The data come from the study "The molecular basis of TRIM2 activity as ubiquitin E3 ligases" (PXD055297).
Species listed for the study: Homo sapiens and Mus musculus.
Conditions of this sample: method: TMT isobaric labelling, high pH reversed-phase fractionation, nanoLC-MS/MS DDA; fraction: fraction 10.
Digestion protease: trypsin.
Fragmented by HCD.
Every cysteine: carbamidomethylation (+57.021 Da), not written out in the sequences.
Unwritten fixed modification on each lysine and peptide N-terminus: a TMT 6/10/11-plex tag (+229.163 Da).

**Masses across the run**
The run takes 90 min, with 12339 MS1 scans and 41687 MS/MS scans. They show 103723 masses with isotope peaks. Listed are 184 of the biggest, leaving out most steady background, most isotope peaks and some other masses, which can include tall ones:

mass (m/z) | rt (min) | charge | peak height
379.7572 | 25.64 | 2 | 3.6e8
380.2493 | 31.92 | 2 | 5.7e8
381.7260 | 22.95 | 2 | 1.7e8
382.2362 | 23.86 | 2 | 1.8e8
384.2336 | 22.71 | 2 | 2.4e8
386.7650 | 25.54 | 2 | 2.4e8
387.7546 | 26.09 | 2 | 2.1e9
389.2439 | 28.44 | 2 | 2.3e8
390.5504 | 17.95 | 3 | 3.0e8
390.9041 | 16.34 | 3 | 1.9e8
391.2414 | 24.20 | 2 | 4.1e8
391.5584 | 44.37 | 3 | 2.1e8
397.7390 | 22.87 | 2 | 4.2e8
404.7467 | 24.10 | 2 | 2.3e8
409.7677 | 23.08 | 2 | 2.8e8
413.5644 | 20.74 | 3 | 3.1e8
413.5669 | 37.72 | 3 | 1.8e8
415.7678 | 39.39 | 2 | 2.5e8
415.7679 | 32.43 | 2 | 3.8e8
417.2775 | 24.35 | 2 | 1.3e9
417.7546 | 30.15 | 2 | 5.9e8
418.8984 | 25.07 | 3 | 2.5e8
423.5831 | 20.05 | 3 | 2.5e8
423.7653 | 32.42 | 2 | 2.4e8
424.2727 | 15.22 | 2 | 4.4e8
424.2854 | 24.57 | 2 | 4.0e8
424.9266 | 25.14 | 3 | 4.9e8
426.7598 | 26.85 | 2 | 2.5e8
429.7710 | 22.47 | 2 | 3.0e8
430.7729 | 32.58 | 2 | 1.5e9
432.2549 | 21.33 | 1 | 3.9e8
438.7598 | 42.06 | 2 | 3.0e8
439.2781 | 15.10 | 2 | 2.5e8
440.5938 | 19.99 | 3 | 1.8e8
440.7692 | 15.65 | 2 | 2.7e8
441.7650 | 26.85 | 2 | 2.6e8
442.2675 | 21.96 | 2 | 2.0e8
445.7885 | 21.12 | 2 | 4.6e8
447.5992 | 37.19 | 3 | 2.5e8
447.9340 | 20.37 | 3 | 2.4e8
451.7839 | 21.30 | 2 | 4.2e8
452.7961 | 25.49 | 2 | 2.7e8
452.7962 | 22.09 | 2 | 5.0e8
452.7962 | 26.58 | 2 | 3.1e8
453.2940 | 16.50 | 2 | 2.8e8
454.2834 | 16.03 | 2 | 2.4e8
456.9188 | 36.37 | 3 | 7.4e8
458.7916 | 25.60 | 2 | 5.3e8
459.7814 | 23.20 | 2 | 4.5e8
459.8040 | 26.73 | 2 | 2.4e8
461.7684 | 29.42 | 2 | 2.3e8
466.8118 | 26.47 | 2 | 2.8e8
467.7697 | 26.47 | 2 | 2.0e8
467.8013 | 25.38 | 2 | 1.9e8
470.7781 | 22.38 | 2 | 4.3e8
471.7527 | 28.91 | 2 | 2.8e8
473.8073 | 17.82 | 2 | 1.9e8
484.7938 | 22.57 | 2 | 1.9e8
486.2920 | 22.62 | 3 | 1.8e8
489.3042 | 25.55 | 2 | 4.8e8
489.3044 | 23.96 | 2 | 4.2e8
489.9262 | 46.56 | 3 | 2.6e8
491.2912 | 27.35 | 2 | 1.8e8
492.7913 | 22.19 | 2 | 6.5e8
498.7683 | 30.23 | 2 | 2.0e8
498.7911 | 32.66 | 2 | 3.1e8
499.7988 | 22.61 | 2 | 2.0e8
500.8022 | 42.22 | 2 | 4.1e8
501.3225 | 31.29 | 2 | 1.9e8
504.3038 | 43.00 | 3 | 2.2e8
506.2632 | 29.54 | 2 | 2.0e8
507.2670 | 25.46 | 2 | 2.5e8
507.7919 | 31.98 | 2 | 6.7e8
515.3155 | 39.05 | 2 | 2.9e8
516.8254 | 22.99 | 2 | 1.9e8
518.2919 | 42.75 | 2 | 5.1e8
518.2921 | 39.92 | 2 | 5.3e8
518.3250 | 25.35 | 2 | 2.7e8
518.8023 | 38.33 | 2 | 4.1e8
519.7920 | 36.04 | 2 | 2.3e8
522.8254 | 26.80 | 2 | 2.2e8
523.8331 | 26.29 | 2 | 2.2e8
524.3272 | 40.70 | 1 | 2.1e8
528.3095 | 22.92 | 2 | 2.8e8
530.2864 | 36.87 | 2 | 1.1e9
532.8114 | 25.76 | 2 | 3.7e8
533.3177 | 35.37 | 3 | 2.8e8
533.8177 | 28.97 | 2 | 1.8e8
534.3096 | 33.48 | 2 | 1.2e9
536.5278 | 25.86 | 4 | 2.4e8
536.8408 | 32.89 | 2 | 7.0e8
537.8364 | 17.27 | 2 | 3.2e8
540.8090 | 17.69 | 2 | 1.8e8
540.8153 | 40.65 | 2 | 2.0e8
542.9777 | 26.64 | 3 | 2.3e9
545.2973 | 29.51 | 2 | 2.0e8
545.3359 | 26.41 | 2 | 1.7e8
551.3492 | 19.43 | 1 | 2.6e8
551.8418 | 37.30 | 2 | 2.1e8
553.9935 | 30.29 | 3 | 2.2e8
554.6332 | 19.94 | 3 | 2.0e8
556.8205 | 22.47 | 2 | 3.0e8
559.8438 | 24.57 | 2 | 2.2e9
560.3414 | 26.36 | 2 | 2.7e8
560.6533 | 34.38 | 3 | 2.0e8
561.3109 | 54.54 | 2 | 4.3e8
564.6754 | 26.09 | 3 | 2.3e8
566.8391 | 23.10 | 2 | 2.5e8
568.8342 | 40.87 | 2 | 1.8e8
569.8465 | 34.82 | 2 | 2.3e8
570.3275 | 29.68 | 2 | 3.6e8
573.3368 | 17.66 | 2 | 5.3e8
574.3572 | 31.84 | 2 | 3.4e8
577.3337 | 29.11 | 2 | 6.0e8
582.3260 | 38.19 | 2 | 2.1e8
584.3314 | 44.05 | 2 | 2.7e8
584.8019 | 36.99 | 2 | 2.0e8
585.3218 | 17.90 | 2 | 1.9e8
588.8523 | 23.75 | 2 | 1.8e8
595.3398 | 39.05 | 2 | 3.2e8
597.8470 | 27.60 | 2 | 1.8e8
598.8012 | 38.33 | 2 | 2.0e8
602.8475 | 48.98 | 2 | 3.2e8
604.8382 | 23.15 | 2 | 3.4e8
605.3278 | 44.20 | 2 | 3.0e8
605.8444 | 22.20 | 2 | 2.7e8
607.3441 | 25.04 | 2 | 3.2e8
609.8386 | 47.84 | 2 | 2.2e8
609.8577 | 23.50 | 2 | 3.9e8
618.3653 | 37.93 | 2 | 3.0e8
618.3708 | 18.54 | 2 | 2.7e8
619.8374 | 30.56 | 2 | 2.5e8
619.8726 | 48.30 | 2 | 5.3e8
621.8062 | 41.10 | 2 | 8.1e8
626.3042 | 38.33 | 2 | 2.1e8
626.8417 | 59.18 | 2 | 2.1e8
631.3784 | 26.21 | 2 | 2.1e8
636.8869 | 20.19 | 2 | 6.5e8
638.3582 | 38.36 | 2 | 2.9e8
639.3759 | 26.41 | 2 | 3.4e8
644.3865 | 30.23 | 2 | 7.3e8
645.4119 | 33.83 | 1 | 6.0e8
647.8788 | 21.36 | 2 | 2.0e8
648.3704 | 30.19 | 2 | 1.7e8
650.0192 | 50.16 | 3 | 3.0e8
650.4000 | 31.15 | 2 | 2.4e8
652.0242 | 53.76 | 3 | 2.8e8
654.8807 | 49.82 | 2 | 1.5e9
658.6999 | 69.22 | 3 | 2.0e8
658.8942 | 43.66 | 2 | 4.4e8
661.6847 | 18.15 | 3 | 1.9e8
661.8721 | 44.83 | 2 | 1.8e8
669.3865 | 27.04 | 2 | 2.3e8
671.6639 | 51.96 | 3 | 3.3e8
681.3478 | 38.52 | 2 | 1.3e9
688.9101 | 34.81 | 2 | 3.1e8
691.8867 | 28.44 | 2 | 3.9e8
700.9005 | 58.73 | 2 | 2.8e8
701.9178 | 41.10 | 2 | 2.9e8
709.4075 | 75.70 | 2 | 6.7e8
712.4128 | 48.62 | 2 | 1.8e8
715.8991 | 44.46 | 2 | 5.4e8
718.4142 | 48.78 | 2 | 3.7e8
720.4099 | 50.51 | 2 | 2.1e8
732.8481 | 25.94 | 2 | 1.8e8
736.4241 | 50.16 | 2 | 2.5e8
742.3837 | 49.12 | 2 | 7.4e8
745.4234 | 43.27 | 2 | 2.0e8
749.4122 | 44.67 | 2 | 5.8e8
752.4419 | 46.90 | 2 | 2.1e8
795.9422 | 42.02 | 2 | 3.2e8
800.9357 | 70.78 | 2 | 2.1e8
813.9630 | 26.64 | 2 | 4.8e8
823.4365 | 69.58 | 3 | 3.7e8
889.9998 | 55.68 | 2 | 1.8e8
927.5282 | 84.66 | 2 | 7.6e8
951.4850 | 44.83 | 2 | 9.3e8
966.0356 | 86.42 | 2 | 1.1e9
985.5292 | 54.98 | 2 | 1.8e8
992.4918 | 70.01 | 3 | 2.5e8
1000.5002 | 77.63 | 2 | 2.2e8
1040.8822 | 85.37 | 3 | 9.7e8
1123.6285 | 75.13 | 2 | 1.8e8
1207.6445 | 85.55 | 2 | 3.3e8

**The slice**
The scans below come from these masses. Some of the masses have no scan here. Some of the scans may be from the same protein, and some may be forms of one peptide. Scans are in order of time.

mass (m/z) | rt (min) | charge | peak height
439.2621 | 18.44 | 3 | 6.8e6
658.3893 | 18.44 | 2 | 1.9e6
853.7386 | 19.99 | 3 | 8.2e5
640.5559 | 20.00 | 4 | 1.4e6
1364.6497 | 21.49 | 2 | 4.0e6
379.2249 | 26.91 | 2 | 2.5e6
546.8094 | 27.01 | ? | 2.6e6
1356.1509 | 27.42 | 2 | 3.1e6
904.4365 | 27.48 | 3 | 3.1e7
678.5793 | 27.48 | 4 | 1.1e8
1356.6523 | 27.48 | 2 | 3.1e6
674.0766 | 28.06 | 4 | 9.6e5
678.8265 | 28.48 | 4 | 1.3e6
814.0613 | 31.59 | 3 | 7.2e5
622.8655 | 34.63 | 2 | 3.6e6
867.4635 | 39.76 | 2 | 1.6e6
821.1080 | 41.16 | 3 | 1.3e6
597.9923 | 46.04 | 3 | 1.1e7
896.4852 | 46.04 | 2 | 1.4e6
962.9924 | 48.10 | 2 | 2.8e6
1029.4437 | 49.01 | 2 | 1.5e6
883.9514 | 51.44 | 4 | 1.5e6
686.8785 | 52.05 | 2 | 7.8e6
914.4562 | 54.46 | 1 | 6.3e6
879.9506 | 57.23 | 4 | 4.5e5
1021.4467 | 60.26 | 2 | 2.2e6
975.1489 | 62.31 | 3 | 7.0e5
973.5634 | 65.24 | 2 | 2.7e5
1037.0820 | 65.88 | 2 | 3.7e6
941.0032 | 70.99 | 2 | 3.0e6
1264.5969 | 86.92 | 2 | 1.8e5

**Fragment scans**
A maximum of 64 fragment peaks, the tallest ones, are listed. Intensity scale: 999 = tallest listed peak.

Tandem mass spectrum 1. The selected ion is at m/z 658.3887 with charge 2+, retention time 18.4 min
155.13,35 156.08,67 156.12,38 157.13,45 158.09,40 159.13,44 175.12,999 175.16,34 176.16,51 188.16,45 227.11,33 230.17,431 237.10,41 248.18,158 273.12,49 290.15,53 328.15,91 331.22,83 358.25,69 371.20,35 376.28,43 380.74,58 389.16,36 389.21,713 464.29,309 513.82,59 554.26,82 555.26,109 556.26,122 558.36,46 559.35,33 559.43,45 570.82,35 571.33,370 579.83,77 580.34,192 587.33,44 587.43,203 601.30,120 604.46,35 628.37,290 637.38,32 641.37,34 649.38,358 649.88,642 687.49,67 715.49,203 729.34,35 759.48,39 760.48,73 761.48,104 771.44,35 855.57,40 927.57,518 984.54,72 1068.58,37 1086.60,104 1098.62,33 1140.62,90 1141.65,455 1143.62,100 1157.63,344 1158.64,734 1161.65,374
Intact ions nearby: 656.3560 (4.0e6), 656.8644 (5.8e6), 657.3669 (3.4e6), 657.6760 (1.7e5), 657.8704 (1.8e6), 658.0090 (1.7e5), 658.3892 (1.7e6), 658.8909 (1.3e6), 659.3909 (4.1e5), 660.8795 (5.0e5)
Ranking:
1. KQPDVDR | 90%
Assigned peaks: 175.12 (y(1) +R), 290.15 (y(2) +D), 389.21 (y(3) +V), 601.30 (y(5) +PD), 587.43 (b(1) +K), 715.49 (b(2) +Q), 927.57 (b(4) +PD), 464.29 (b(4)++), 513.82 (b(5)++ +V), 571.33 (b(6)++ +D), 158.09 (y(1)-NH3), 273.12 (y(2)-NH3), 371.20 (y(3)-H2O), 559.43 (a(1)), 687.49 (a(2)), 649.38 (precursor-H2O++), 649.88 (precursor-NH3++), 230.17 (tag ion)

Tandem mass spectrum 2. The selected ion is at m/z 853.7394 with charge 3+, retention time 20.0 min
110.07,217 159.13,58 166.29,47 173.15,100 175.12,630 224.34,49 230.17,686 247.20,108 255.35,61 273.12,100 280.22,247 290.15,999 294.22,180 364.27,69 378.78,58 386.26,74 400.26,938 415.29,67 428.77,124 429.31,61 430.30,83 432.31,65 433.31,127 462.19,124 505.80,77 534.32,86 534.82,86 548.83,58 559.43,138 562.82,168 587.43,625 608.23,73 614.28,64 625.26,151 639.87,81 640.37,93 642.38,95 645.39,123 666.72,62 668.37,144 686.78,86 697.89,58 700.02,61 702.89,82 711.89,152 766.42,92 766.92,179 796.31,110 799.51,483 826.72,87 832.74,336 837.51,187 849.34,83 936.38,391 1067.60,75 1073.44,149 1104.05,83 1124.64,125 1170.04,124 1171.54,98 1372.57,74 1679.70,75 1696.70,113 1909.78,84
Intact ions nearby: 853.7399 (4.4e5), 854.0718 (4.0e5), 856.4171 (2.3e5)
Ranking:
1. KPDGPGGGPGGSHM[Oxidation]GGNYGDDR | 98%
Assigned peaks: 175.12 (y(1) +R), 290.15 (y(2) +D), 462.19 (y(4) +GD), 625.26 (y(5) +Y), 796.31 (y(7) +GN), 587.43 (b(1) +K), 294.22 (b(1)++), 799.51 (b(3) +PD), 400.26 (b(3)++), 428.77 (b(4)++ +G), 505.80 (b(6)++ +PG), 534.32 (b(7)++ +G), 1124.64 (b(8) +G), 562.82 (b(8)++), 639.87 (b(10)++ +PG), 668.37 (b(11)++ +G), 711.89 (b(12)++ +S), 273.12 (y(2)-NH3), 608.23 (y(5)-NH3), 936.38 (y(9)-CH4SO), 1073.44 (y(10)-CH4SO), 1696.70 (y(19)-CH4SO), 702.89 (b(12)-H2O++), 559.43 (a(1)), 110.07 (immonium H), 230.17 (tag ion), 534.82 (b(7)++ isotope), 640.37 (b(10)++ isotope)

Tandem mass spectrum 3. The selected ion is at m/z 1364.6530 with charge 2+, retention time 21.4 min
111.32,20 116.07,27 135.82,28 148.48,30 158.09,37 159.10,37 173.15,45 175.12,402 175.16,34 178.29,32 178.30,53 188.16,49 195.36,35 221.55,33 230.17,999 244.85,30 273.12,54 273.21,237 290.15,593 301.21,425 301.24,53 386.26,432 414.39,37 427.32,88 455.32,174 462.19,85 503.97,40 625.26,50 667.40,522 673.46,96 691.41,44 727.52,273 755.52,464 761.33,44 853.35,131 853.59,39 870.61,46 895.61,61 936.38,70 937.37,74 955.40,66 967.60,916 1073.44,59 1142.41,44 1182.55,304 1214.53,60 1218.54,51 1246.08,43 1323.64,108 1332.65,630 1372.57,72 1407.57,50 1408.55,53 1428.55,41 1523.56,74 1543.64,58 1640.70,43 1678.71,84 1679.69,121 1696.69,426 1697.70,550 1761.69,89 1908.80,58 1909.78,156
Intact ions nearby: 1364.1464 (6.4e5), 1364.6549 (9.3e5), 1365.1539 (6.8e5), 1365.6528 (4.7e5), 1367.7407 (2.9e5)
Ranking:
1. APKPDGPGGGPGGSHM[Oxidation]GGNYGDDR via the M+1 peak | 55%
2. APKPDGP[Oxidation]GGGPGGSHMGGNYGDDR via the M+1 peak | 15%
3. APKPDGPGGGP[Oxidation]GGSHMGGNYGDDR via the M+1 peak | 15%
Localization is not certain.
Assigned peaks for the leading candidate: 175.12 (y(1) +R), 290.15 (y(2) +D), 462.19 (y(4) +GD), 625.26 (y(5) +Y), 853.35 (y(8) +GGN), 301.21 (b(1) +A), 755.52 (b(3) +PK), 967.60 (b(5) +PD), 158.09 (y(1)-NH3), 273.12 (y(2)-NH3), 936.38 (y(9)-CH4SO), 1073.44 (y(10)-CH4SO), 1696.69 (y(19)-CH4SO), 273.21 (a(1)), 727.52 (a(3)), 667.40 (internal-PKPD), 230.17 (tag ion), 1697.70 (y(19)-CH4SO isotope)

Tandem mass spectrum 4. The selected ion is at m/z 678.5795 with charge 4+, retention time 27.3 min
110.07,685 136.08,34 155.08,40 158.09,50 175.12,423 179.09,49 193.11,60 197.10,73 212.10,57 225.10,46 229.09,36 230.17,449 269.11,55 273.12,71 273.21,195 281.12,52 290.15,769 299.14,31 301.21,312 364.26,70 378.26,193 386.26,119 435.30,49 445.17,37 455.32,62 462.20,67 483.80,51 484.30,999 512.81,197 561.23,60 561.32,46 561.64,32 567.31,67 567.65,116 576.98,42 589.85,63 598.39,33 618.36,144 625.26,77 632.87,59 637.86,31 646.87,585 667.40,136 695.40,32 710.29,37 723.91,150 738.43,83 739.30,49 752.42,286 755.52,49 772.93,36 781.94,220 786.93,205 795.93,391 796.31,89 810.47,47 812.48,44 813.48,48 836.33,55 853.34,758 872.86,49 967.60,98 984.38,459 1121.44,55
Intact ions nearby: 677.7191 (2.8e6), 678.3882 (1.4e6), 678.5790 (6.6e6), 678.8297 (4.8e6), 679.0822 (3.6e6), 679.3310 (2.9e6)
Relative to scan 2, the neutral mass is about 152.09 Da heavier. The peaks in common include scan 2's y(1), y(2), y(4) and y(5).
Ranking:
1. APKPDGPGGGPGGSHMGGNYGDDR | 99%
Assigned peaks: 175.12 (y(1) +R), 290.15 (y(2) +D), 462.20 (y(4) +GD), 625.26 (y(5) +Y), 739.30 (y(6) +N), 853.34 (y(8) +GG), 984.38 (y(9) +M), 1121.44 (y(10) +H), 561.23 (y(10)++), 710.29 (y(14)++), 872.86 (y(19)++), 301.21 (b(1) +A), 755.52 (b(3) +PK), 378.26 (b(3)++), 967.60 (b(5) +PD), 484.30 (b(5)++), 512.81 (b(6)++ +G), 589.85 (b(8)++ +PG), 618.36 (b(9)++ +G), 646.87 (b(10)++ +G), 695.40 (b(11)++ +P), 723.91 (b(12)++ +G), 752.42 (b(13)++ +G), 795.93 (b(14)++ +S), 158.09 (y(1)-NH3), 273.12 (y(2)-NH3), 445.17 (y(4)-NH3), 637.86 (b(10)-H2O++), 786.93 (b(14)-H2O++), 273.21 (a(1)), 155.08 (internal-GP), 197.10 (internal-SH-CO), 212.10 (internal-GPG), 225.10 (internal-SH), 229.09 (internal-GGN), 269.11 (internal-HM), 299.14 (internal-PGGS), 455.32 (internal-PK), 667.40 (internal-PKPD), 110.07 (immonium H), 136.08 (immonium Y), 230.17 (tag ion)

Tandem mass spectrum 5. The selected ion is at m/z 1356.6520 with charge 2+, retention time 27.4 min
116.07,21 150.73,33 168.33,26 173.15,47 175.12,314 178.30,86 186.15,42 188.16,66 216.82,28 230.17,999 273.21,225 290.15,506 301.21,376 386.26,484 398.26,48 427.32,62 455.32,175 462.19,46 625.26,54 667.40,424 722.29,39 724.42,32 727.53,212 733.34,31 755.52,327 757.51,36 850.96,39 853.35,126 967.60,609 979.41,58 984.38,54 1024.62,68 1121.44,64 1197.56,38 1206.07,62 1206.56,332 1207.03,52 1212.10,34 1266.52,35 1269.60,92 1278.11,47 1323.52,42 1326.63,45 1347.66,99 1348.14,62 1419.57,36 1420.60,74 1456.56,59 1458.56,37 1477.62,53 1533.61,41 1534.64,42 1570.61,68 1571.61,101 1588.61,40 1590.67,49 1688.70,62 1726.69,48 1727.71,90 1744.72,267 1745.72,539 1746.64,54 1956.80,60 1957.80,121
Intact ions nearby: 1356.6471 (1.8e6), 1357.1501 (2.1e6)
Ranking:
1. APKPDGPGGGPGGSHMGGNYGDDR via the M+1 peak | 99%
Assigned peaks: 175.12 (y(1) +R), 290.15 (y(2) +D), 462.19 (y(4) +GD), 625.26 (y(5) +Y), 853.35 (y(8) +GGN), 984.38 (y(9) +M), 1121.44 (y(10) +H), 1419.57 (y(14)), 1533.61 (y(16) +GG), 1744.72 (y(19) +GPG), 1956.80 (y(21) +PD), 1206.07 (y(23)++ +PK), 301.21 (b(1) +A), 398.26 (b(2) +P), 755.52 (b(3) +K), 967.60 (b(5) +PD), 1024.62 (b(6) +G), 722.29 (y(6)-NH3), 1458.56 (y(15)-H2O), 1726.69 (y(19)-H2O), 1197.56 (y(23)-NH3++), 273.21 (a(1)), 727.53 (a(3)), 1347.66 (precursor-NH3++), 427.32 (internal-PK-CO), 455.32 (internal-PK), 667.40 (internal-PKPD), 724.42 (internal-PKPDG), 230.17 (tag ion), 1745.72 (y(19) isotope), 1957.80 (y(21) isotope)

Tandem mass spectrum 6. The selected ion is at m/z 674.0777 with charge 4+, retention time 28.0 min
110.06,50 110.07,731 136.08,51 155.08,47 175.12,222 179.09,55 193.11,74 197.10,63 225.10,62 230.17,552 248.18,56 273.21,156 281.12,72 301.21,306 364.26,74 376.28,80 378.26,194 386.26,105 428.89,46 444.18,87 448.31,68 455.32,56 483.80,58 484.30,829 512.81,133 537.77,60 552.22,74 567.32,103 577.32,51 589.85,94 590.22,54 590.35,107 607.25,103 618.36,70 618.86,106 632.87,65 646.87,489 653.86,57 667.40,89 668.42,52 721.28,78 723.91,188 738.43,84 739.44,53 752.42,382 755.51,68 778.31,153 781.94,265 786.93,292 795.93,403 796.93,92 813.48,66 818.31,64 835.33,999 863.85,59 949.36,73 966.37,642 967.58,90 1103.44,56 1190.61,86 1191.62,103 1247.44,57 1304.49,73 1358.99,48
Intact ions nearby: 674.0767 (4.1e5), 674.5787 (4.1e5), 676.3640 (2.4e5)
Ranking:
1. APKPDGPGGGPGGSHMGGNYGD[Dehydrated]DR | 45%
2. APKPDGPGGGPGGSHMGGNYGDD[Dehydrated]R | 45%
Localization is not certain.
Assigned peaks for the leading candidate: 175.12 (y(1) +R), 444.18 (y(4) +GD[Dehydrated]D), 607.25 (y(5) +Y), 721.28 (y(6) +N), 778.31 (y(7) +G), 835.33 (y(8) +G), 966.37 (y(9) +M), 1103.44 (y(10) +H), 552.22 (y(10)++), 1304.49 (y(13) +GGS), 863.85 (y(19)++), 301.21 (b(1) +A), 755.51 (b(3) +PK), 378.26 (b(3)++), 484.30 (b(5)++ +PD), 512.81 (b(6)++ +G), 589.85 (b(8)++ +PG), 618.36 (b(9)++ +G), 646.87 (b(10)++ +G), 723.91 (b(12)++ +PG), 752.42 (b(13)++ +G), 795.93 (b(14)++ +S), 590.22 (y(5)-NH3), 818.31 (y(8)-NH3), 786.93 (b(14)-H2O++), 273.21 (a(1)), 155.08 (internal-GP), 197.10 (internal-SH-CO), 225.10 (internal-SH), 455.32 (internal-PK), 667.40 (internal-PKPD), 110.07 (immonium H), 136.08 (immonium Y), 230.17 (tag ion), 590.35 (b(8)++ isotope), 618.86 (b(9)++ isotope)

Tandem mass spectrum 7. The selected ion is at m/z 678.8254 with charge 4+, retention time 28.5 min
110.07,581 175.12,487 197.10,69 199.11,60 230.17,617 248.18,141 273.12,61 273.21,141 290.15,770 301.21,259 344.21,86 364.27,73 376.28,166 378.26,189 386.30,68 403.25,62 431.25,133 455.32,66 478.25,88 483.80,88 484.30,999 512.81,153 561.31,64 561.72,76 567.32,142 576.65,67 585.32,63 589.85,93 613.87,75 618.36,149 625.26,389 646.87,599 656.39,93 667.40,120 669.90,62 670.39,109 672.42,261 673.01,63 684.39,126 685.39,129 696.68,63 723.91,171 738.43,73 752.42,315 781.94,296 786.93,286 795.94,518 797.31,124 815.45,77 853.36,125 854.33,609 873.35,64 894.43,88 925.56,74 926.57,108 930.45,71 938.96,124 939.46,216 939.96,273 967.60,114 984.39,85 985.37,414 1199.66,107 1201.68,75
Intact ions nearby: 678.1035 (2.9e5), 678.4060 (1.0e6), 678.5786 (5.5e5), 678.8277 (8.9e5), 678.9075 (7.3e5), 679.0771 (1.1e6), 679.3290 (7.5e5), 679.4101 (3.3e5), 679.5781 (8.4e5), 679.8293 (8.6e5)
Relative to scan 4, this peptide measures about 0.98 Da heavier. Shared peaks include scan 4's b(9)++, b(10)++, b(12)++, b(13)++, b(14)++, y(1), y(2) and y(5). Shifted by that mass, divided by the ion's charge: scan 4's y(8) to 854.33, y(9) to 985.37, y(10)++ to 561.72, y(19)++ to 873.35.
Ranking:
1. APKPDGPGGGPGGSHMGGN[Deamidated]YGDDR | 98%
Assigned peaks: 175.12 (y(1) +R), 290.15 (y(2) +D), 625.26 (y(5) +YGD), 797.31 (y(7) +GN[Deamidated]), 854.33 (y(8) +G), 985.37 (y(9) +M), 561.72 (y(10)++ +H), 873.35 (y(19)++), 301.21 (b(1) +A), 378.26 (b(3)++ +PK), 967.60 (b(5) +PD), 484.30 (b(5)++), 512.81 (b(6)++ +G), 589.85 (b(8)++ +PG), 618.36 (b(9)++ +G), 646.87 (b(10)++ +G), 723.91 (b(12)++ +PG), 752.42 (b(13)++ +G), 795.94 (b(14)++ +S), 576.65 (b(15)+++ +H), 696.68 (b(19)+++), 273.12 (y(2)-NH3), 786.93 (b(14)-H2O++), 273.21 (a(1)), 455.32 (internal-PK), 667.40 (internal-PKPD), 110.07 (immonium H), 230.17 (tag ion)

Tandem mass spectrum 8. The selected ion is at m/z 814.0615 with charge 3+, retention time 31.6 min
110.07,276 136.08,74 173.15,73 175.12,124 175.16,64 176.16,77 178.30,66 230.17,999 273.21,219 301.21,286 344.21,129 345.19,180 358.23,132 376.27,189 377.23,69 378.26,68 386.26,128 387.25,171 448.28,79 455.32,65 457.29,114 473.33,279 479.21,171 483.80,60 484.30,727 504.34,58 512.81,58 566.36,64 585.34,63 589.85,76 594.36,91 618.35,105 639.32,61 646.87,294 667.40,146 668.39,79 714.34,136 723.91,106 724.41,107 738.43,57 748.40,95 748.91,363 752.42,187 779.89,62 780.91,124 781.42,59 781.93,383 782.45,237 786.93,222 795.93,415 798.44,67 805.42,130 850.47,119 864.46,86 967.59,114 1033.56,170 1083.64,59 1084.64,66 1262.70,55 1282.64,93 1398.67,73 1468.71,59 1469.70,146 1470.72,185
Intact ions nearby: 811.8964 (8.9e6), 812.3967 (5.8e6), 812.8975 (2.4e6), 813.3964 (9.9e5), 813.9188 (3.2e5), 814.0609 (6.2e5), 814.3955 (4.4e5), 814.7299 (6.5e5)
Compared with scan 4, this peptide measures about 271.13 Da lighter. Shared peaks include scan 4's b(5)++, b(6)++, b(8)++, b(9)++, b(10)++, b(12)++, b(13)++ and b(14)++.
Ranking:
1. APKPDGPGGGPGGSHMGGNYGD | 99%
Assigned peaks: 301.21 (b(1) +A), 378.26 (b(3)++ +PK), 484.30 (b(5)++ +PD), 512.81 (b(6)++ +G), 589.85 (b(8)++ +PG), 618.35 (b(9)++ +G), 646.87 (b(10)++ +G), 723.91 (b(12)++ +PG), 752.42 (b(13)++ +G), 795.93 (b(14)++ +S), 864.46 (b(15)++ +H), 786.93 (b(14)-H2O++), 273.21 (a(1)), 667.40 (internal-PKPD), 110.07 (immonium H), 136.08 (immonium Y), 230.17 (tag ion), 724.41 (b(12)++ isotope)

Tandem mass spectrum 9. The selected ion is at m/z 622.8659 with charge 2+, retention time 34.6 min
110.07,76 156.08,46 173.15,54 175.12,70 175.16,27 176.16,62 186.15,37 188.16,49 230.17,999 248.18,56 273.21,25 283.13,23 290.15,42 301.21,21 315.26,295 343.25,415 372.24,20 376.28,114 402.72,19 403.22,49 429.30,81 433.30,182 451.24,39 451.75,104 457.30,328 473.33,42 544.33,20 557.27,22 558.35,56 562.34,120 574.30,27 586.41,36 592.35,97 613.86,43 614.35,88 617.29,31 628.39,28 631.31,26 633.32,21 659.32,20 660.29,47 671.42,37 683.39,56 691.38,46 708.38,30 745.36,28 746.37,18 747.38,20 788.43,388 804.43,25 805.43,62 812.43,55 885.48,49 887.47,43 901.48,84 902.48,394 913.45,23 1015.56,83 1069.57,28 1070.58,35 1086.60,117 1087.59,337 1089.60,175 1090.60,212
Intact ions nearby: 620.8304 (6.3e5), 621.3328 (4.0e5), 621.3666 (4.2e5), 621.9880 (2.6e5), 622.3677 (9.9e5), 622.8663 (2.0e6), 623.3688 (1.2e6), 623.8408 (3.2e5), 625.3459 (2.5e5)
Ranking:
1. LNPEEGK | 99%
Assigned peaks: 376.28 (y(1) +K), 433.30 (y(2) +G), 562.34 (y(3) +E), 691.38 (y(4) +E), 788.43 (y(5) +P), 902.48 (y(6) +N), 451.75 (y(6)++), 343.25 (b(1) +L), 457.30 (b(2) +N), 683.39 (b(4) +PE), 812.43 (b(5) +E), 544.33 (y(3)-H2O), 315.26 (a(1)), 429.30 (a(2)), 613.86 (precursor-H2O++), 614.35 (precursor-NH3++), 230.17 (tag ion)

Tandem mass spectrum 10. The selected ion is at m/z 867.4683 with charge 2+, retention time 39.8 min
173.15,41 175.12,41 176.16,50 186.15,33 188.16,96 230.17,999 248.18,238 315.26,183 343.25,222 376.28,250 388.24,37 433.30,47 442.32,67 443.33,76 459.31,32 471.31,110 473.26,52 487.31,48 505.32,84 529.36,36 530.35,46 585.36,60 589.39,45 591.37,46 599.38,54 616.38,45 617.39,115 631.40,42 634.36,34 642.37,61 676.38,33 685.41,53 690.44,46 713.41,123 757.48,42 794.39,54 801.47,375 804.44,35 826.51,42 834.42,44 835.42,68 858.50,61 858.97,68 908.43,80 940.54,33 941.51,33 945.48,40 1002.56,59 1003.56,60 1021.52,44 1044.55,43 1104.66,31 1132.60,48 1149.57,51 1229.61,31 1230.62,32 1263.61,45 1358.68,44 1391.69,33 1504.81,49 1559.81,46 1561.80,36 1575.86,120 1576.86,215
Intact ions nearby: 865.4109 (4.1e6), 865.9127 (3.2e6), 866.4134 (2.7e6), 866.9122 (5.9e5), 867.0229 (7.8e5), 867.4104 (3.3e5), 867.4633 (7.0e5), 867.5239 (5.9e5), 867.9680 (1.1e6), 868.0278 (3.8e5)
Ranking:
1. IQNGALNCEEK | 99%
Assigned peaks: 376.28 (y(1) +K), 505.32 (y(2) +E), 634.36 (y(3) +E), 794.39 (y(4) +C), 908.43 (y(5) +N), 1021.52 (y(6) +L), 1149.57 (y(8) +GA), 1263.61 (y(9) +N), 1391.69 (y(10) +Q), 343.25 (b(1) +I), 471.31 (b(2) +Q), 585.36 (b(3) +N), 642.37 (b(4) +G), 713.41 (b(5) +A), 826.51 (b(6) +L), 940.54 (b(7) +N), 1229.61 (b(9) +CE), 1358.68 (b(10) +E), 487.31 (y(2)-H2O), 315.26 (a(1)), 443.33 (a(2)), 685.41 (a(5)), 858.97 (precursor-NH3++), 230.17 (tag ion), 1230.62 (b(9) isotope)
Further peaks fit a co-eluting peptide: TGVNENTVVSAGK (2+), giving 388.24 (b(2)), 433.30 (y(2)), 591.37 (y(4)), 690.44 (y(5)), 945.48 (b(7)), 1044.55 (b(8))

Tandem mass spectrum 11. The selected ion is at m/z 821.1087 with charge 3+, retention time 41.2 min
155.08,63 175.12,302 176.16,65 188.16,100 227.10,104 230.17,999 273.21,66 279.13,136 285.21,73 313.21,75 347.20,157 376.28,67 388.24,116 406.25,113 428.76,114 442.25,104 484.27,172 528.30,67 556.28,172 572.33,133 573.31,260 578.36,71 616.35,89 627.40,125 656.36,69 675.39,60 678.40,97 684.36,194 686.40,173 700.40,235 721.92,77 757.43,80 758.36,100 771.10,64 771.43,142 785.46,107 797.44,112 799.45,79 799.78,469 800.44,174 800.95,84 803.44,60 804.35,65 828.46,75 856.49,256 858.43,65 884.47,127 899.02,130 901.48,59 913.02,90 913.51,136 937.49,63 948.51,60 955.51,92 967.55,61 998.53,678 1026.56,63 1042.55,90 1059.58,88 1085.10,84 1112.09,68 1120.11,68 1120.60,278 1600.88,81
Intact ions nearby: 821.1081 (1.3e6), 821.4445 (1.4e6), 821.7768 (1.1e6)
Ranking:
1. M[Oxidation]ENQLSASKPTGGLPETAR | 99%
Assigned peaks: 175.12 (y(1) +R), 347.20 (y(3) +TA), 573.31 (y(5) +PE), 800.44 (y(8) +GGL), 901.48 (y(9) +T), 998.53 (y(10) +P), 678.40 (y(11)++ +K), 721.92 (y(12)++ +S), 757.43 (y(13)++ +A), 1600.88 (y(14) +S), 800.95 (y(14)++), 556.28 (y(5)-NH3), 913.02 (y(16)-NH3++), 442.25 (b(2)-CH4SO), 684.36 (b(4)-CH4SO), 797.44 (b(5)-CH4SO), 884.47 (b(6)-CH4SO), 955.51 (b(7)-CH4SO), 799.78 (precursor-CH4SO+++), 230.17 (tag ion), 913.51 (y(16)-NH3++ isotope)

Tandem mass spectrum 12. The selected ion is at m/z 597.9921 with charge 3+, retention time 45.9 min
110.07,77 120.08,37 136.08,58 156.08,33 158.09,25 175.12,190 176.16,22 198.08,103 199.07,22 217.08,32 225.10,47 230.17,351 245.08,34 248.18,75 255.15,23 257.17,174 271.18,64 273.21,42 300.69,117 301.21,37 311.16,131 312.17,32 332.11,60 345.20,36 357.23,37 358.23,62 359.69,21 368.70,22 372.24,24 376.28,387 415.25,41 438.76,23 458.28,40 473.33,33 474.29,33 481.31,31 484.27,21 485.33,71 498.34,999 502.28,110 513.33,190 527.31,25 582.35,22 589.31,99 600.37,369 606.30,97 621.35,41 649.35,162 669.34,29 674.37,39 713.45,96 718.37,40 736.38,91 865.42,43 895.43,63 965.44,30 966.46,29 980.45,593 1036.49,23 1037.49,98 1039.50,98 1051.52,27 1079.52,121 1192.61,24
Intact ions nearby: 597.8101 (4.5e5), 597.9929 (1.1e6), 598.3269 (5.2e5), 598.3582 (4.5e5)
Ranking:
1. QGSFSEDVISHK | 99%
Assigned peaks: 376.28 (y(1) +K), 513.33 (y(2) +H), 257.17 (y(2)++), 600.37 (y(3) +S), 300.69 (y(3)++), 713.45 (y(4) +I), 357.23 (y(4)++), 358.23 (b(1) +Q), 415.25 (b(2) +G), 502.28 (b(3) +S), 649.35 (b(4) +F), 736.38 (b(5) +S), 865.42 (b(6) +E), 980.45 (b(7) +D), 1079.52 (b(8) +V), 1192.61 (b(9) +I), 582.35 (y(3)-H2O), 484.27 (b(3)-H2O), 718.37 (b(5)-H2O), 474.29 (a(3)), 621.35 (a(4)), 1051.52 (a(8)), 199.07 (internal-SE-H2O), 217.08 (internal-SE), 225.10 (internal-SH), 245.08 (internal-ED), 332.11 (internal-SED), 110.07 (immonium H), 120.08 (immonium F), 230.17 (tag ion)

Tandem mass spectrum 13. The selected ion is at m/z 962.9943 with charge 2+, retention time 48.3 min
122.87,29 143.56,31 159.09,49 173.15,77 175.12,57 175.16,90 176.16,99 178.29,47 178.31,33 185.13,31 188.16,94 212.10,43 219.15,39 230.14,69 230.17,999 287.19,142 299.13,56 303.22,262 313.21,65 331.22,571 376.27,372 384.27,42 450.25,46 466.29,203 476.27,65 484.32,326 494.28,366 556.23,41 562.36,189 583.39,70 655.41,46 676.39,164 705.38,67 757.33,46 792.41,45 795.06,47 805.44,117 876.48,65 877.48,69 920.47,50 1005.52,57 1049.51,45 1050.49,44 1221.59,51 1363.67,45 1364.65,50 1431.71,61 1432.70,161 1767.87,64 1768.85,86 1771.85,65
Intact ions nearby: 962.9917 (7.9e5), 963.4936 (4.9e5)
Ranking:
1. TYPNSQEAENWK | 99%
Assigned peaks: 376.27 (y(1) +K), 562.36 (y(2) +W), 676.39 (y(3) +N), 805.44 (y(4) +E), 876.48 (y(5) +A), 1005.52 (y(6) +E), 1431.71 (y(10)), 331.22 (b(1) +T), 494.28 (b(2) +Y), 705.38 (b(4) +PN), 792.41 (b(5) +S), 920.47 (b(6) +Q), 1049.51 (b(7) +E), 476.27 (b(2)-H2O), 303.22 (a(1)), 466.29 (a(2)), 212.10 (internal-PN), 299.13 (internal-PNS), 556.23 (internal-PNSQE), 159.09 (immonium W), 230.17 (tag ion), 877.48 (y(5) isotope)

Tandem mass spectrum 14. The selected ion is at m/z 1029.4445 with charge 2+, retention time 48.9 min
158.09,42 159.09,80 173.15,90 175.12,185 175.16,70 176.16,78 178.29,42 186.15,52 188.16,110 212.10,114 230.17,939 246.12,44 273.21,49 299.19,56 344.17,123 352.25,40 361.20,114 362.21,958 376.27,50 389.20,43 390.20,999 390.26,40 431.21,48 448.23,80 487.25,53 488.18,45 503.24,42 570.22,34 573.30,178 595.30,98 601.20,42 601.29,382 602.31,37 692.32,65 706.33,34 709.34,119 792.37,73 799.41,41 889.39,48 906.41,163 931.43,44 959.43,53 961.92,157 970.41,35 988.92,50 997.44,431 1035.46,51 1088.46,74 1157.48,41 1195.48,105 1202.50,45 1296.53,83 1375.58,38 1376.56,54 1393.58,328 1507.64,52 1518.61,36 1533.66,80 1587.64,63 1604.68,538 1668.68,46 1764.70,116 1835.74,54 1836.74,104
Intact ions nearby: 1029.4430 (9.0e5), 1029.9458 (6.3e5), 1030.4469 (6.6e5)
Ranking:
1. CPNPTCENM[Oxidation]NFSWR | 99%
Assigned peaks: 175.12 (y(1) +R), 361.20 (y(2) +W), 448.23 (y(3) +S), 595.30 (y(4) +F), 709.34 (y(5) +N), 970.41 (y(7) +NM[Oxidation]), 1668.68 (y(13)), 390.20 (b(1) +C), 487.25 (b(2) +P), 601.29 (b(3) +N), 799.41 (b(5) +PT), 959.43 (b(6) +C), 1088.46 (b(7) +E), 1202.50 (b(8) +N), 158.09 (y(1)-NH3), 344.17 (y(2)-NH3), 431.21 (y(3)-NH3), 692.32 (y(5)-NH3), 792.37 (y(6)-CH4SO), 1035.46 (y(8)-CH4SO), 1507.64 (y(12)-CH4SO), 1604.68 (y(13)-CH4SO), 362.21 (a(1)), 573.30 (a(3)), 931.43 (a(6)), 997.44 (precursor-CH4SO++), 212.10 (internal-PN), 488.18 (internal-PTCE), 159.09 (immonium W), 230.17 (tag ion)

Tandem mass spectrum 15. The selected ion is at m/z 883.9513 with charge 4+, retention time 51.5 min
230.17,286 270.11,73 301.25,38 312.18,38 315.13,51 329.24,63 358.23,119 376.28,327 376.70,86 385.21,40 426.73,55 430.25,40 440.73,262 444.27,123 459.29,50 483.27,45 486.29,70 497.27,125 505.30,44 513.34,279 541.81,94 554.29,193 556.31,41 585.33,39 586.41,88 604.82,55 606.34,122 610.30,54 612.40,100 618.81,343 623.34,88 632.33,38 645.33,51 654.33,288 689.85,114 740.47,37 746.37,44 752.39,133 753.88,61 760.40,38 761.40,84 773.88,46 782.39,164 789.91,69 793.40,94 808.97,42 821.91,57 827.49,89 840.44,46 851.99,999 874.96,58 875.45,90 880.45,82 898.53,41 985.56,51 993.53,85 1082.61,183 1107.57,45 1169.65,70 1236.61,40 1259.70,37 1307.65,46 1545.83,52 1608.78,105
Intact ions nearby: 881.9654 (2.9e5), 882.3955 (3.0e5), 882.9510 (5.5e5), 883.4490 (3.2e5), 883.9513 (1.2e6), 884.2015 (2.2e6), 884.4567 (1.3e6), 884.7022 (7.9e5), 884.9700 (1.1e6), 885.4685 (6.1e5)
Ranking:
1. QQHEQLNEAAQGILTGPGDM[Oxidation]SPSASQVHK | 98%
Assigned peaks: 376.28 (y(1) +K), 513.34 (y(2) +H), 612.40 (y(3) +V), 740.47 (y(4) +Q), 827.49 (y(5) +S), 898.53 (y(6) +A), 985.56 (y(7) +S), 1082.61 (y(8) +P), 541.81 (y(8)++), 1169.65 (y(9) +S), 585.33 (y(9)++), 793.40 (y(13)++), 821.91 (y(14)++ +G), 358.23 (b(1) +Q), 486.29 (b(2) +Q), 623.34 (b(3) +H), 312.18 (b(3)++), 752.39 (b(4) +E), 376.70 (b(4)++), 880.45 (b(5) +Q), 440.73 (b(5)++), 993.53 (b(6) +L), 497.27 (b(6)++), 1107.57 (b(7) +N), 554.29 (b(7)++), 1236.61 (b(8) +E), 618.81 (b(8)++), 1307.65 (b(9) +A), 654.33 (b(9)++), 689.85 (b(10)++ +A), 753.88 (b(11)++ +Q), 782.39 (b(12)++ +G), 761.40 (y(13)-CH4SO++), 789.91 (y(14)-CH4SO++), 610.30 (b(8)-NH3++), 645.33 (b(9)-H2O++), 773.88 (b(12)-NH3++), 270.11 (internal-PGD), 315.13 (internal-NEA), 230.17 (tag ion)

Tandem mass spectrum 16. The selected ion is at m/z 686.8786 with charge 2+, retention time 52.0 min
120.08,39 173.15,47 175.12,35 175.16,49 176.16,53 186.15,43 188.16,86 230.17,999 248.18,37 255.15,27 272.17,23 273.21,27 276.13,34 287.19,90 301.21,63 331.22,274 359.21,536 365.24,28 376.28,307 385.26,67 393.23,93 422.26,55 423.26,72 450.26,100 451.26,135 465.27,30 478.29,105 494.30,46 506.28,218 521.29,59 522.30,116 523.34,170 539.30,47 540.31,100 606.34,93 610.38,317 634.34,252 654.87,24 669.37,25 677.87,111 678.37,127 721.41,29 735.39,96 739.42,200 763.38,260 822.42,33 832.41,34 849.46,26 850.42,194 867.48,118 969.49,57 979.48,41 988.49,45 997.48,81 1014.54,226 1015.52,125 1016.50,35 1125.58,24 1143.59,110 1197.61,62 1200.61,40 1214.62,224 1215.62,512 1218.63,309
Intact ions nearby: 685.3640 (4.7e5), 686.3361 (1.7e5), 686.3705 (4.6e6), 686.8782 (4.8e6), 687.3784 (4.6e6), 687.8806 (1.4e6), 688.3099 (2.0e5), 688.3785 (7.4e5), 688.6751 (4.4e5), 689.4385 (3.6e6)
Ranking:
1. EFQESFK | 99%
Assigned peaks: 376.28 (y(1) +K), 523.34 (y(2) +F), 610.38 (y(3) +S), 739.42 (y(4) +E), 867.48 (y(5) +Q), 1014.54 (y(6) +F), 359.21 (b(1) +E), 506.28 (b(2) +F), 634.34 (b(3) +Q), 763.38 (b(4) +E), 850.42 (b(5) +S), 997.48 (b(6) +F), 721.41 (y(4)-H2O), 849.46 (y(5)-H2O), 832.41 (b(5)-H2O), 979.48 (b(6)-H2O), 331.22 (a(1)), 478.29 (a(2)), 606.34 (a(3)), 735.39 (a(4)), 822.42 (a(5)), 969.49 (a(6)), 677.87 (precursor-H2O++), 678.37 (precursor-NH3++), 276.13 (internal-FQ), 120.08 (immonium F), 230.17 (tag ion)

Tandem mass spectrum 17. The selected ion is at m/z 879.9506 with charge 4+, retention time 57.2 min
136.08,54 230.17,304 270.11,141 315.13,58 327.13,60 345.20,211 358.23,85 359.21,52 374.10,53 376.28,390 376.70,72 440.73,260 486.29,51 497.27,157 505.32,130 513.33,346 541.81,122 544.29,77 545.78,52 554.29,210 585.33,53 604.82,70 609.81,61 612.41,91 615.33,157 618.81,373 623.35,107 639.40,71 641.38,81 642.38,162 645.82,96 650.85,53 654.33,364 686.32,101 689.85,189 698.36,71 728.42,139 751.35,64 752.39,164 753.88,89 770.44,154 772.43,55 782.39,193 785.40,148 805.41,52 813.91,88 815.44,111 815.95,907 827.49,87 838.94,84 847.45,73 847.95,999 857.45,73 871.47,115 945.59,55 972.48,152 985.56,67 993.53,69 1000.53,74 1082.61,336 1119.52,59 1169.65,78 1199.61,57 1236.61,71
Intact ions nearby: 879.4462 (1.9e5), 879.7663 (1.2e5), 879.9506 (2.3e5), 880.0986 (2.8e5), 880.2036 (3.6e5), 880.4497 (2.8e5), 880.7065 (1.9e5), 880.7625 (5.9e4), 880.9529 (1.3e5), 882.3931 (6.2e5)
Relative to scan 15, the neutral mass is about 16.00 Da lighter. Recurring here: scan 15's y(2), y(3), y(5), y(7), y(8), y(8)++, y(9) and y(9)++. Moved by the same mass, divided by the ion's charge: that scan's y(13)++ to 785.40, y(14)++ to 813.91.
Ranking:
1. QQHEQLNEAAQGILTGPGDMSPSASQVHK | 99%
Assigned peaks: 376.28 (y(1) +K), 513.33 (y(2) +H), 612.41 (y(3) +V), 827.49 (y(5) +SQ), 985.56 (y(7) +SA), 1082.61 (y(8) +P), 541.81 (y(8)++), 1169.65 (y(9) +S), 585.33 (y(9)++), 650.85 (y(10)++ +M), 785.40 (y(13)++ +PGD), 813.91 (y(14)++ +G), 358.23 (b(1) +Q), 486.29 (b(2) +Q), 623.35 (b(3) +H), 752.39 (b(4) +E), 376.70 (b(4)++), 440.73 (b(5)++ +Q), 993.53 (b(6) +L), 497.27 (b(6)++), 554.29 (b(7)++ +N), 1236.61 (b(8) +E), 618.81 (b(8)++), 654.33 (b(9)++ +A), 689.85 (b(10)++ +A), 753.88 (b(11)++ +Q), 782.39 (b(12)++ +G), 838.94 (b(13)++ +I), 545.78 (b(7)-NH3++), 609.81 (b(8)-H2O++), 645.82 (b(9)-NH3++), 270.11 (internal-PGD), 315.13 (internal-NEA), 327.13 (internal-GPGD), 230.17 (tag ion)

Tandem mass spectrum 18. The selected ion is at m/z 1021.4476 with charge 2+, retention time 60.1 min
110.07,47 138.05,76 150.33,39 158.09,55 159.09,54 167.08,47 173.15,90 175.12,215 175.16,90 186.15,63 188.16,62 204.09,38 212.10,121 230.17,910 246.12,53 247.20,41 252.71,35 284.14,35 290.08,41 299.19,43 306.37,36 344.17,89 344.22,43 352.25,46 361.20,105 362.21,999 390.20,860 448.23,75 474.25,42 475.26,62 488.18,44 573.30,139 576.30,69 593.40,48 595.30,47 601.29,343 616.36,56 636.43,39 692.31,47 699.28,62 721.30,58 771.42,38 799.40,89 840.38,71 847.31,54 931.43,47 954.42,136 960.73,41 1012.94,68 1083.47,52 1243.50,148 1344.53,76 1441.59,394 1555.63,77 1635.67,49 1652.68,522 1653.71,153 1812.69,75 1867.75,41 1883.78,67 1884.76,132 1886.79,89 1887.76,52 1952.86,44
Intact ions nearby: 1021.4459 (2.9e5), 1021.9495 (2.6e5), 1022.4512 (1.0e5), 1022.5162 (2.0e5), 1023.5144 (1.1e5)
Relative to scan 14, this peptide measures about 15.99 Da lighter. Recurring here: that scan's b(1), b(3), b(5), y(1), y(2), y(3) and y(4). Shifted by that mass: that scan's y(7) to 954.42, y(13) to 1652.68.
Ranking:
1. CPNPTCENMNFSWR | 99%
Assigned peaks: 175.12 (y(1) +R), 361.20 (y(2) +W), 448.23 (y(3) +S), 595.30 (y(4) +F), 840.38 (y(6) +MN), 954.42 (y(7) +N), 1083.47 (y(8) +E), 1243.50 (y(9) +C), 1344.53 (y(10) +T), 1441.59 (y(11) +P), 721.30 (y(11)++), 1555.63 (y(12) +N), 1652.68 (y(13) +P), 390.20 (b(1) +C), 601.29 (b(3) +PN), 799.40 (b(5) +PT), 1867.75 (b(13)), 158.09 (y(1)-NH3), 344.17 (y(2)-NH3), 692.31 (y(5)-NH3), 1635.67 (y(13)-NH3), 362.21 (a(1)), 573.30 (a(3)), 1012.94 (precursor-NH3++), 212.10 (internal-PN), 290.08 (internal-CE), 488.18 (internal-PTCE), 699.28 (internal-PNPTCE), 159.09 (immonium W), 230.17 (tag ion)

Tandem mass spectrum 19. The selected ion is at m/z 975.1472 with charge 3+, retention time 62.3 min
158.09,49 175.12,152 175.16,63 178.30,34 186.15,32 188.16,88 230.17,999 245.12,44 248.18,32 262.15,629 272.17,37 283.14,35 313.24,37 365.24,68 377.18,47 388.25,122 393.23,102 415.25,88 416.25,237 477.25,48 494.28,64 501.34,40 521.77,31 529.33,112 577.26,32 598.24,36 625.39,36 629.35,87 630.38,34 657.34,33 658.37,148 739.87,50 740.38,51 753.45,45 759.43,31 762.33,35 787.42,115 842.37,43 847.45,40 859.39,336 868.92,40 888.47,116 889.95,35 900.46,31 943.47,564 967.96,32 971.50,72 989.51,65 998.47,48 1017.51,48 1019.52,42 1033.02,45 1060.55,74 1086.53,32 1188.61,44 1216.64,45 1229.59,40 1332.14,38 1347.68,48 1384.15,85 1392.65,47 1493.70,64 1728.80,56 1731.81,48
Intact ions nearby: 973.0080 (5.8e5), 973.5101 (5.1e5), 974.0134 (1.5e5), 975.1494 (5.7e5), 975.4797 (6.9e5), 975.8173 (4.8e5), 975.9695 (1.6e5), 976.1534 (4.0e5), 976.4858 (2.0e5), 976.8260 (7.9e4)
Ranking:
1. WIEETTAQQEMMKPGQAEDSR | 99%
Assigned peaks: 175.12 (y(1) +R), 262.15 (y(2) +S), 377.18 (y(3) +D), 577.26 (y(5) +AE), 762.33 (y(7) +GQ), 859.39 (y(8) +P), 1216.64 (y(9) +K), 1347.68 (y(10) +M), 739.87 (y(11)++ +M), 967.96 (y(15)++), 416.25 (b(1) +W), 529.33 (b(2) +I), 658.37 (b(3) +E), 787.42 (b(4) +E), 888.47 (b(5) +T), 989.51 (b(6) +T), 1060.55 (b(7) +A), 1188.61 (b(8) +Q), 1033.02 (b(13)++), 158.09 (y(1)-NH3), 245.12 (y(2)-NH3), 842.37 (y(8)-NH3), 971.50 (b(6)-H2O), 388.25 (a(1)), 501.34 (a(2)), 630.38 (a(3)), 283.14 (internal-PGQ), 230.17 (tag ion), 740.38 (y(11)++ isotope)

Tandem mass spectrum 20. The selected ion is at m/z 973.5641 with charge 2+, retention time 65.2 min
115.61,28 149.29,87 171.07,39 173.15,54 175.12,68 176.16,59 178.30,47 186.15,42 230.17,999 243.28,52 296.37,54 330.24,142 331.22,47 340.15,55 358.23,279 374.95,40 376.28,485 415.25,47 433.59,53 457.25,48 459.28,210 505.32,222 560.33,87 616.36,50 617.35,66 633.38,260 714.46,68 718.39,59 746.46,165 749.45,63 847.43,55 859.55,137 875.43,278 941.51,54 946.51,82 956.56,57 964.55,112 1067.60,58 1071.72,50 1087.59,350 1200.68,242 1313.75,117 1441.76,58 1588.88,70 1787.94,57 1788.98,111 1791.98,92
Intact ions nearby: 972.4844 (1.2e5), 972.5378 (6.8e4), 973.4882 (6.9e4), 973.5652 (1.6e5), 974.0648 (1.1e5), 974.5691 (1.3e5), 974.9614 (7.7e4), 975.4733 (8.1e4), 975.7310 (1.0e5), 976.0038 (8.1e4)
Ranking:
1. QTTGEEVLLIQEK | 99%
Assigned peaks: 376.28 (y(1) +K), 505.32 (y(2) +E), 633.38 (y(3) +Q), 746.46 (y(4) +I), 859.55 (y(5) +L), 358.23 (b(1) +Q), 459.28 (b(2) +T), 560.33 (b(3) +T), 617.35 (b(4) +G), 875.43 (b(6) +EE), 1087.59 (b(8) +VL), 1200.68 (b(9) +L), 1313.75 (b(10) +I), 616.36 (y(3)-NH3), 330.24 (a(1)), 230.17 (tag ion)

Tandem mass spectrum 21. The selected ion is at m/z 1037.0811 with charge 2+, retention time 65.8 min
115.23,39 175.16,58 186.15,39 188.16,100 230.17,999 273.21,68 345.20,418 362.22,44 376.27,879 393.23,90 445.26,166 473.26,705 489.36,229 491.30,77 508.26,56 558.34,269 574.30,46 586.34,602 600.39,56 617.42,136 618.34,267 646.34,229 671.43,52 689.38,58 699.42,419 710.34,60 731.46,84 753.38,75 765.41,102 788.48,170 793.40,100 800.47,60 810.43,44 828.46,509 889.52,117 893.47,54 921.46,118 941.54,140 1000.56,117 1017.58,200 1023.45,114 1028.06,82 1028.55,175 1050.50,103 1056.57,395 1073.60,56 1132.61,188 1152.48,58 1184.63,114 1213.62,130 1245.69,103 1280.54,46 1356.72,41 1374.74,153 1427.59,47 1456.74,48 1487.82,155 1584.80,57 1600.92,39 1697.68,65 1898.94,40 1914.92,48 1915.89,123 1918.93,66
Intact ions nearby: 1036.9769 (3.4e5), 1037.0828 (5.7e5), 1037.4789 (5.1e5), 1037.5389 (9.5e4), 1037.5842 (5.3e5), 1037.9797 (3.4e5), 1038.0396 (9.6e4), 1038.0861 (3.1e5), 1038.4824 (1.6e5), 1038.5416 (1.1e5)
Ranking:
1. DQIIELDQTGNQLK | 99%
Assigned peaks: 376.27 (y(1) +K), 489.36 (y(2) +L), 617.42 (y(3) +Q), 731.46 (y(4) +N), 788.48 (y(5) +G), 889.52 (y(6) +T), 1017.58 (y(7) +Q), 1132.61 (y(8) +D), 1245.69 (y(9) +L), 1374.74 (y(10) +E), 1487.82 (y(11) +I), 345.20 (b(1) +D), 473.26 (b(2) +Q), 586.34 (b(3) +I), 699.42 (b(4) +I), 828.46 (b(5) +E), 941.54 (b(6) +L), 1056.57 (b(7) +D), 1184.63 (b(8) +Q), 1456.74 (b(11) +TGN), 1584.80 (b(12) +Q), 600.39 (y(3)-NH3), 1000.56 (y(7)-NH3), 1356.72 (y(10)-H2O), 445.26 (a(2)), 558.34 (a(3)), 800.47 (a(5)), 230.17 (tag ion)

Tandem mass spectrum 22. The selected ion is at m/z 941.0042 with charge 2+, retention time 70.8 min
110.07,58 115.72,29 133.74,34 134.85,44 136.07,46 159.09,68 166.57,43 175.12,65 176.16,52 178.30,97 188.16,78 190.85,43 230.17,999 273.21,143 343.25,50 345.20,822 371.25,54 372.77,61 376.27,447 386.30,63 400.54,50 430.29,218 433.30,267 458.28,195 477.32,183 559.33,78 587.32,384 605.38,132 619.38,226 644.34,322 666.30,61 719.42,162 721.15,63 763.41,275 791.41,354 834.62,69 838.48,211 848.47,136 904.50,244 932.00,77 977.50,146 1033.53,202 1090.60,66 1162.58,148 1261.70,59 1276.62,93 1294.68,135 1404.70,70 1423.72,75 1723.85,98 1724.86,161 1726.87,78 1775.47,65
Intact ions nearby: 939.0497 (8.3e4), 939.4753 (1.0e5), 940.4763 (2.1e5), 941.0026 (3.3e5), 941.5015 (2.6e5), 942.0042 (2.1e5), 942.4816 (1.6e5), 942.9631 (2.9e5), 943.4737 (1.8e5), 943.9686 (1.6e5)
Ranking:
1. DIEGFLEENQTK | 99%
Assigned peaks: 376.27 (y(1) +K), 477.32 (y(2) +T), 605.38 (y(3) +Q), 719.42 (y(4) +N), 848.47 (y(5) +E), 977.50 (y(6) +E), 1090.60 (y(7) +L), 1294.68 (y(9) +GF), 1423.72 (y(10) +E), 345.20 (b(1) +D), 458.28 (b(2) +I), 587.32 (b(3) +E), 644.34 (b(4) +G), 791.41 (b(5) +F), 904.50 (b(6) +L), 1033.53 (b(7) +E), 1162.58 (b(8) +E), 1276.62 (b(9) +N), 1404.70 (b(10) +Q), 430.29 (a(2)), 559.33 (a(3)), 763.41 (a(5)), 932.00 (precursor-H2O++), 230.17 (tag ion)

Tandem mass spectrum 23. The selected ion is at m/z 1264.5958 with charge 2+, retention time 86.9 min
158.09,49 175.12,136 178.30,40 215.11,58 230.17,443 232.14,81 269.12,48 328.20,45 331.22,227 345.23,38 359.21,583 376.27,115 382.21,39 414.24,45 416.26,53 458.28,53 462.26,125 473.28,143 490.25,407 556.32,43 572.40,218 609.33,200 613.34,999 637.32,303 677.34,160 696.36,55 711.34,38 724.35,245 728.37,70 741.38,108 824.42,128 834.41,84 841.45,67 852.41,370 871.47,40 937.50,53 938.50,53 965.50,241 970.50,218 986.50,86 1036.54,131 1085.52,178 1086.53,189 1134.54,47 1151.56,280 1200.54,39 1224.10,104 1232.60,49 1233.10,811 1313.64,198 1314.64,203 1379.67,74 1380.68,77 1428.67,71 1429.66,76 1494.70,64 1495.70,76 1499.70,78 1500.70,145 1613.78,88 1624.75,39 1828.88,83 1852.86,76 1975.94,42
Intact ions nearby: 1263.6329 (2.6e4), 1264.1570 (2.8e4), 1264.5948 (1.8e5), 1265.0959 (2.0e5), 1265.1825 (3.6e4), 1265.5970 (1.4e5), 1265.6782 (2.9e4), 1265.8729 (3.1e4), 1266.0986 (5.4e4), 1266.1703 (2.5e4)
Ranking:
1. EMFSQLADLDDELDGM[Oxidation]GAIGR | 99%
Assigned peaks: 175.12 (y(1) +R), 232.14 (y(2) +G), 345.23 (y(3) +I), 416.26 (y(4) +A), 473.28 (y(5) +G), 677.34 (y(7) +GM[Oxidation]), 359.21 (b(1) +E), 490.25 (b(2) +M), 637.32 (b(3) +F), 724.35 (b(4) +S), 852.41 (b(5) +Q), 965.50 (b(6) +L), 1036.54 (b(7) +A), 1151.56 (b(8) +D), 1379.67 (b(10) +LD), 1494.70 (b(11) +D), 158.09 (y(1)-NH3), 215.11 (y(2)-NH3), 328.20 (y(3)-NH3), 556.32 (y(6)-CH4SO), 613.34 (y(7)-CH4SO), 728.37 (y(8)-CH4SO), 841.45 (y(9)-CH4SO), 970.50 (y(10)-CH4SO), 1085.52 (y(11)-CH4SO), 1313.64 (y(13)-CH4SO), 1428.67 (y(14)-CH4SO), 1499.70 (y(15)-CH4SO), 834.41 (b(5)-H2O), 1134.54 (b(8)-NH3), 331.22 (a(1)), 462.26 (a(2)), 609.33 (a(3)), 696.36 (a(4)), 824.42 (a(5)), 937.50 (a(6)), 1232.60 (precursor-CH4SO++), 230.17 (tag ion), 938.50 (a(6) isotope), 1086.53 (y(11)-CH4SO isotope), 1314.64 (y(13)-CH4SO isotope), 1380.68 (b(10) isotope), 1429.66 (y(14)-CH4SO isotope), 1495.70 (b(11) isotope)

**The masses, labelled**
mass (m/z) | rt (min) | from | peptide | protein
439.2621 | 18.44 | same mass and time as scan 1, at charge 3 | KQPDVDR | Macf1
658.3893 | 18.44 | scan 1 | KQPDVDR | Macf1
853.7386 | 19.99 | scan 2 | KPDGPGGGPGGSHM[Oxidation]GGNYGDDR | Fus
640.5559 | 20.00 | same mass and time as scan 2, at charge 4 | KPDGPGGGPGGSHM[Oxidation]GGNYGDDR | Fus
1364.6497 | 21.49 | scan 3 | APKPDGPGGGPGGSHM[Oxidation]GGNYGDDR via the M+1 peak (site uncertain) | Fus
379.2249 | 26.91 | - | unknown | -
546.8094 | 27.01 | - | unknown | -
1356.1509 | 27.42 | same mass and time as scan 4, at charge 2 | APKPDGPGGGPGGSHMGGNYGDDR | Fus
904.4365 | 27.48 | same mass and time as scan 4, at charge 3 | APKPDGPGGGPGGSHMGGNYGDDR | Fus
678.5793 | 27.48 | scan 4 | APKPDGPGGGPGGSHMGGNYGDDR | Fus
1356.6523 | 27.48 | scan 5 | APKPDGPGGGPGGSHMGGNYGDDR via the M+1 peak | Fus
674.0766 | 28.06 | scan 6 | APKPDGPGGGPGGSHMGGNYGD[Dehydrated]DR (site uncertain) | Fus
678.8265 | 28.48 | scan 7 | APKPDGPGGGPGGSHMGGN[Deamidated]YGDDR | Fus
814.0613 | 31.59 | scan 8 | APKPDGPGGGPGGSHMGGNYGD | Fus
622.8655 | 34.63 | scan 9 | LNPEEGK | Macf1
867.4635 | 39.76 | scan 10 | IQNGALNCEEK | Macf1
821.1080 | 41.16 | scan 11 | M[Oxidation]ENQLSASKPTGGLPETAR | Macf1
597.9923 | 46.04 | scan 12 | QGSFSEDVISHK | Macf1
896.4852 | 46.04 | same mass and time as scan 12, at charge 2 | QGSFSEDVISHK | Macf1
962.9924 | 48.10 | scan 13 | TYPNSQEAENWK | Macf1
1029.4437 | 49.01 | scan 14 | CPNPTCENM[Oxidation]NFSWR | Fus
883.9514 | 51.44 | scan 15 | QQHEQLNEAAQGILTGPGDM[Oxidation]SPSASQVHK | Macf1
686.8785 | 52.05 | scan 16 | EFQESFK | Macf1 (or a close relative)
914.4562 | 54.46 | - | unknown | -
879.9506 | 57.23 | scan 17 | QQHEQLNEAAQGILTGPGDMSPSASQVHK | Macf1
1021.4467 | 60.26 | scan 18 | CPNPTCENMNFSWR | Fus
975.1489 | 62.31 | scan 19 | WIEETTAQQEMMKPGQAEDSR | Macf1
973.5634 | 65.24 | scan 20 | QTTGEEVLLIQEK | Macf1
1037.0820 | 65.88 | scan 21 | DQIIELDQTGNQLK | Macf1
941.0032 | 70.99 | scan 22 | DIEGFLEENQTK | Macf1
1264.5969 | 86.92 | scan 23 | EMFSQLADLDDELDGM[Oxidation]GAIGR | Macf1

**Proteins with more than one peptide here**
- Scans 1, 9, 10, 11, 12, 13, 15, 16, 17, 19, 20, 21, 22 and 23: 13 peptides of Microtubule-actin cross-linking factor 1, isoforms 1/2/3/4 (Macf1, Q9QXZ0). These scans cover residues 436-446, 1290-1310, 3640-3651, 3887-3898, 4499-4510, 4591-4619, 4978-4984, 5094-5114, 5482-5494, 5809-5815, 6307-6325, 6453-6466 and 6889-6895 of its 7354 residues. 1 of the peptides could also come from a close relative.
- Scans 2, 3, 4, 5, 6, 7, 8, 14 and 18: 4 peptides of RNA-binding protein FUS (Fus, P56959). These scans cover residues 421-434 and 442-465 of its 518 residues.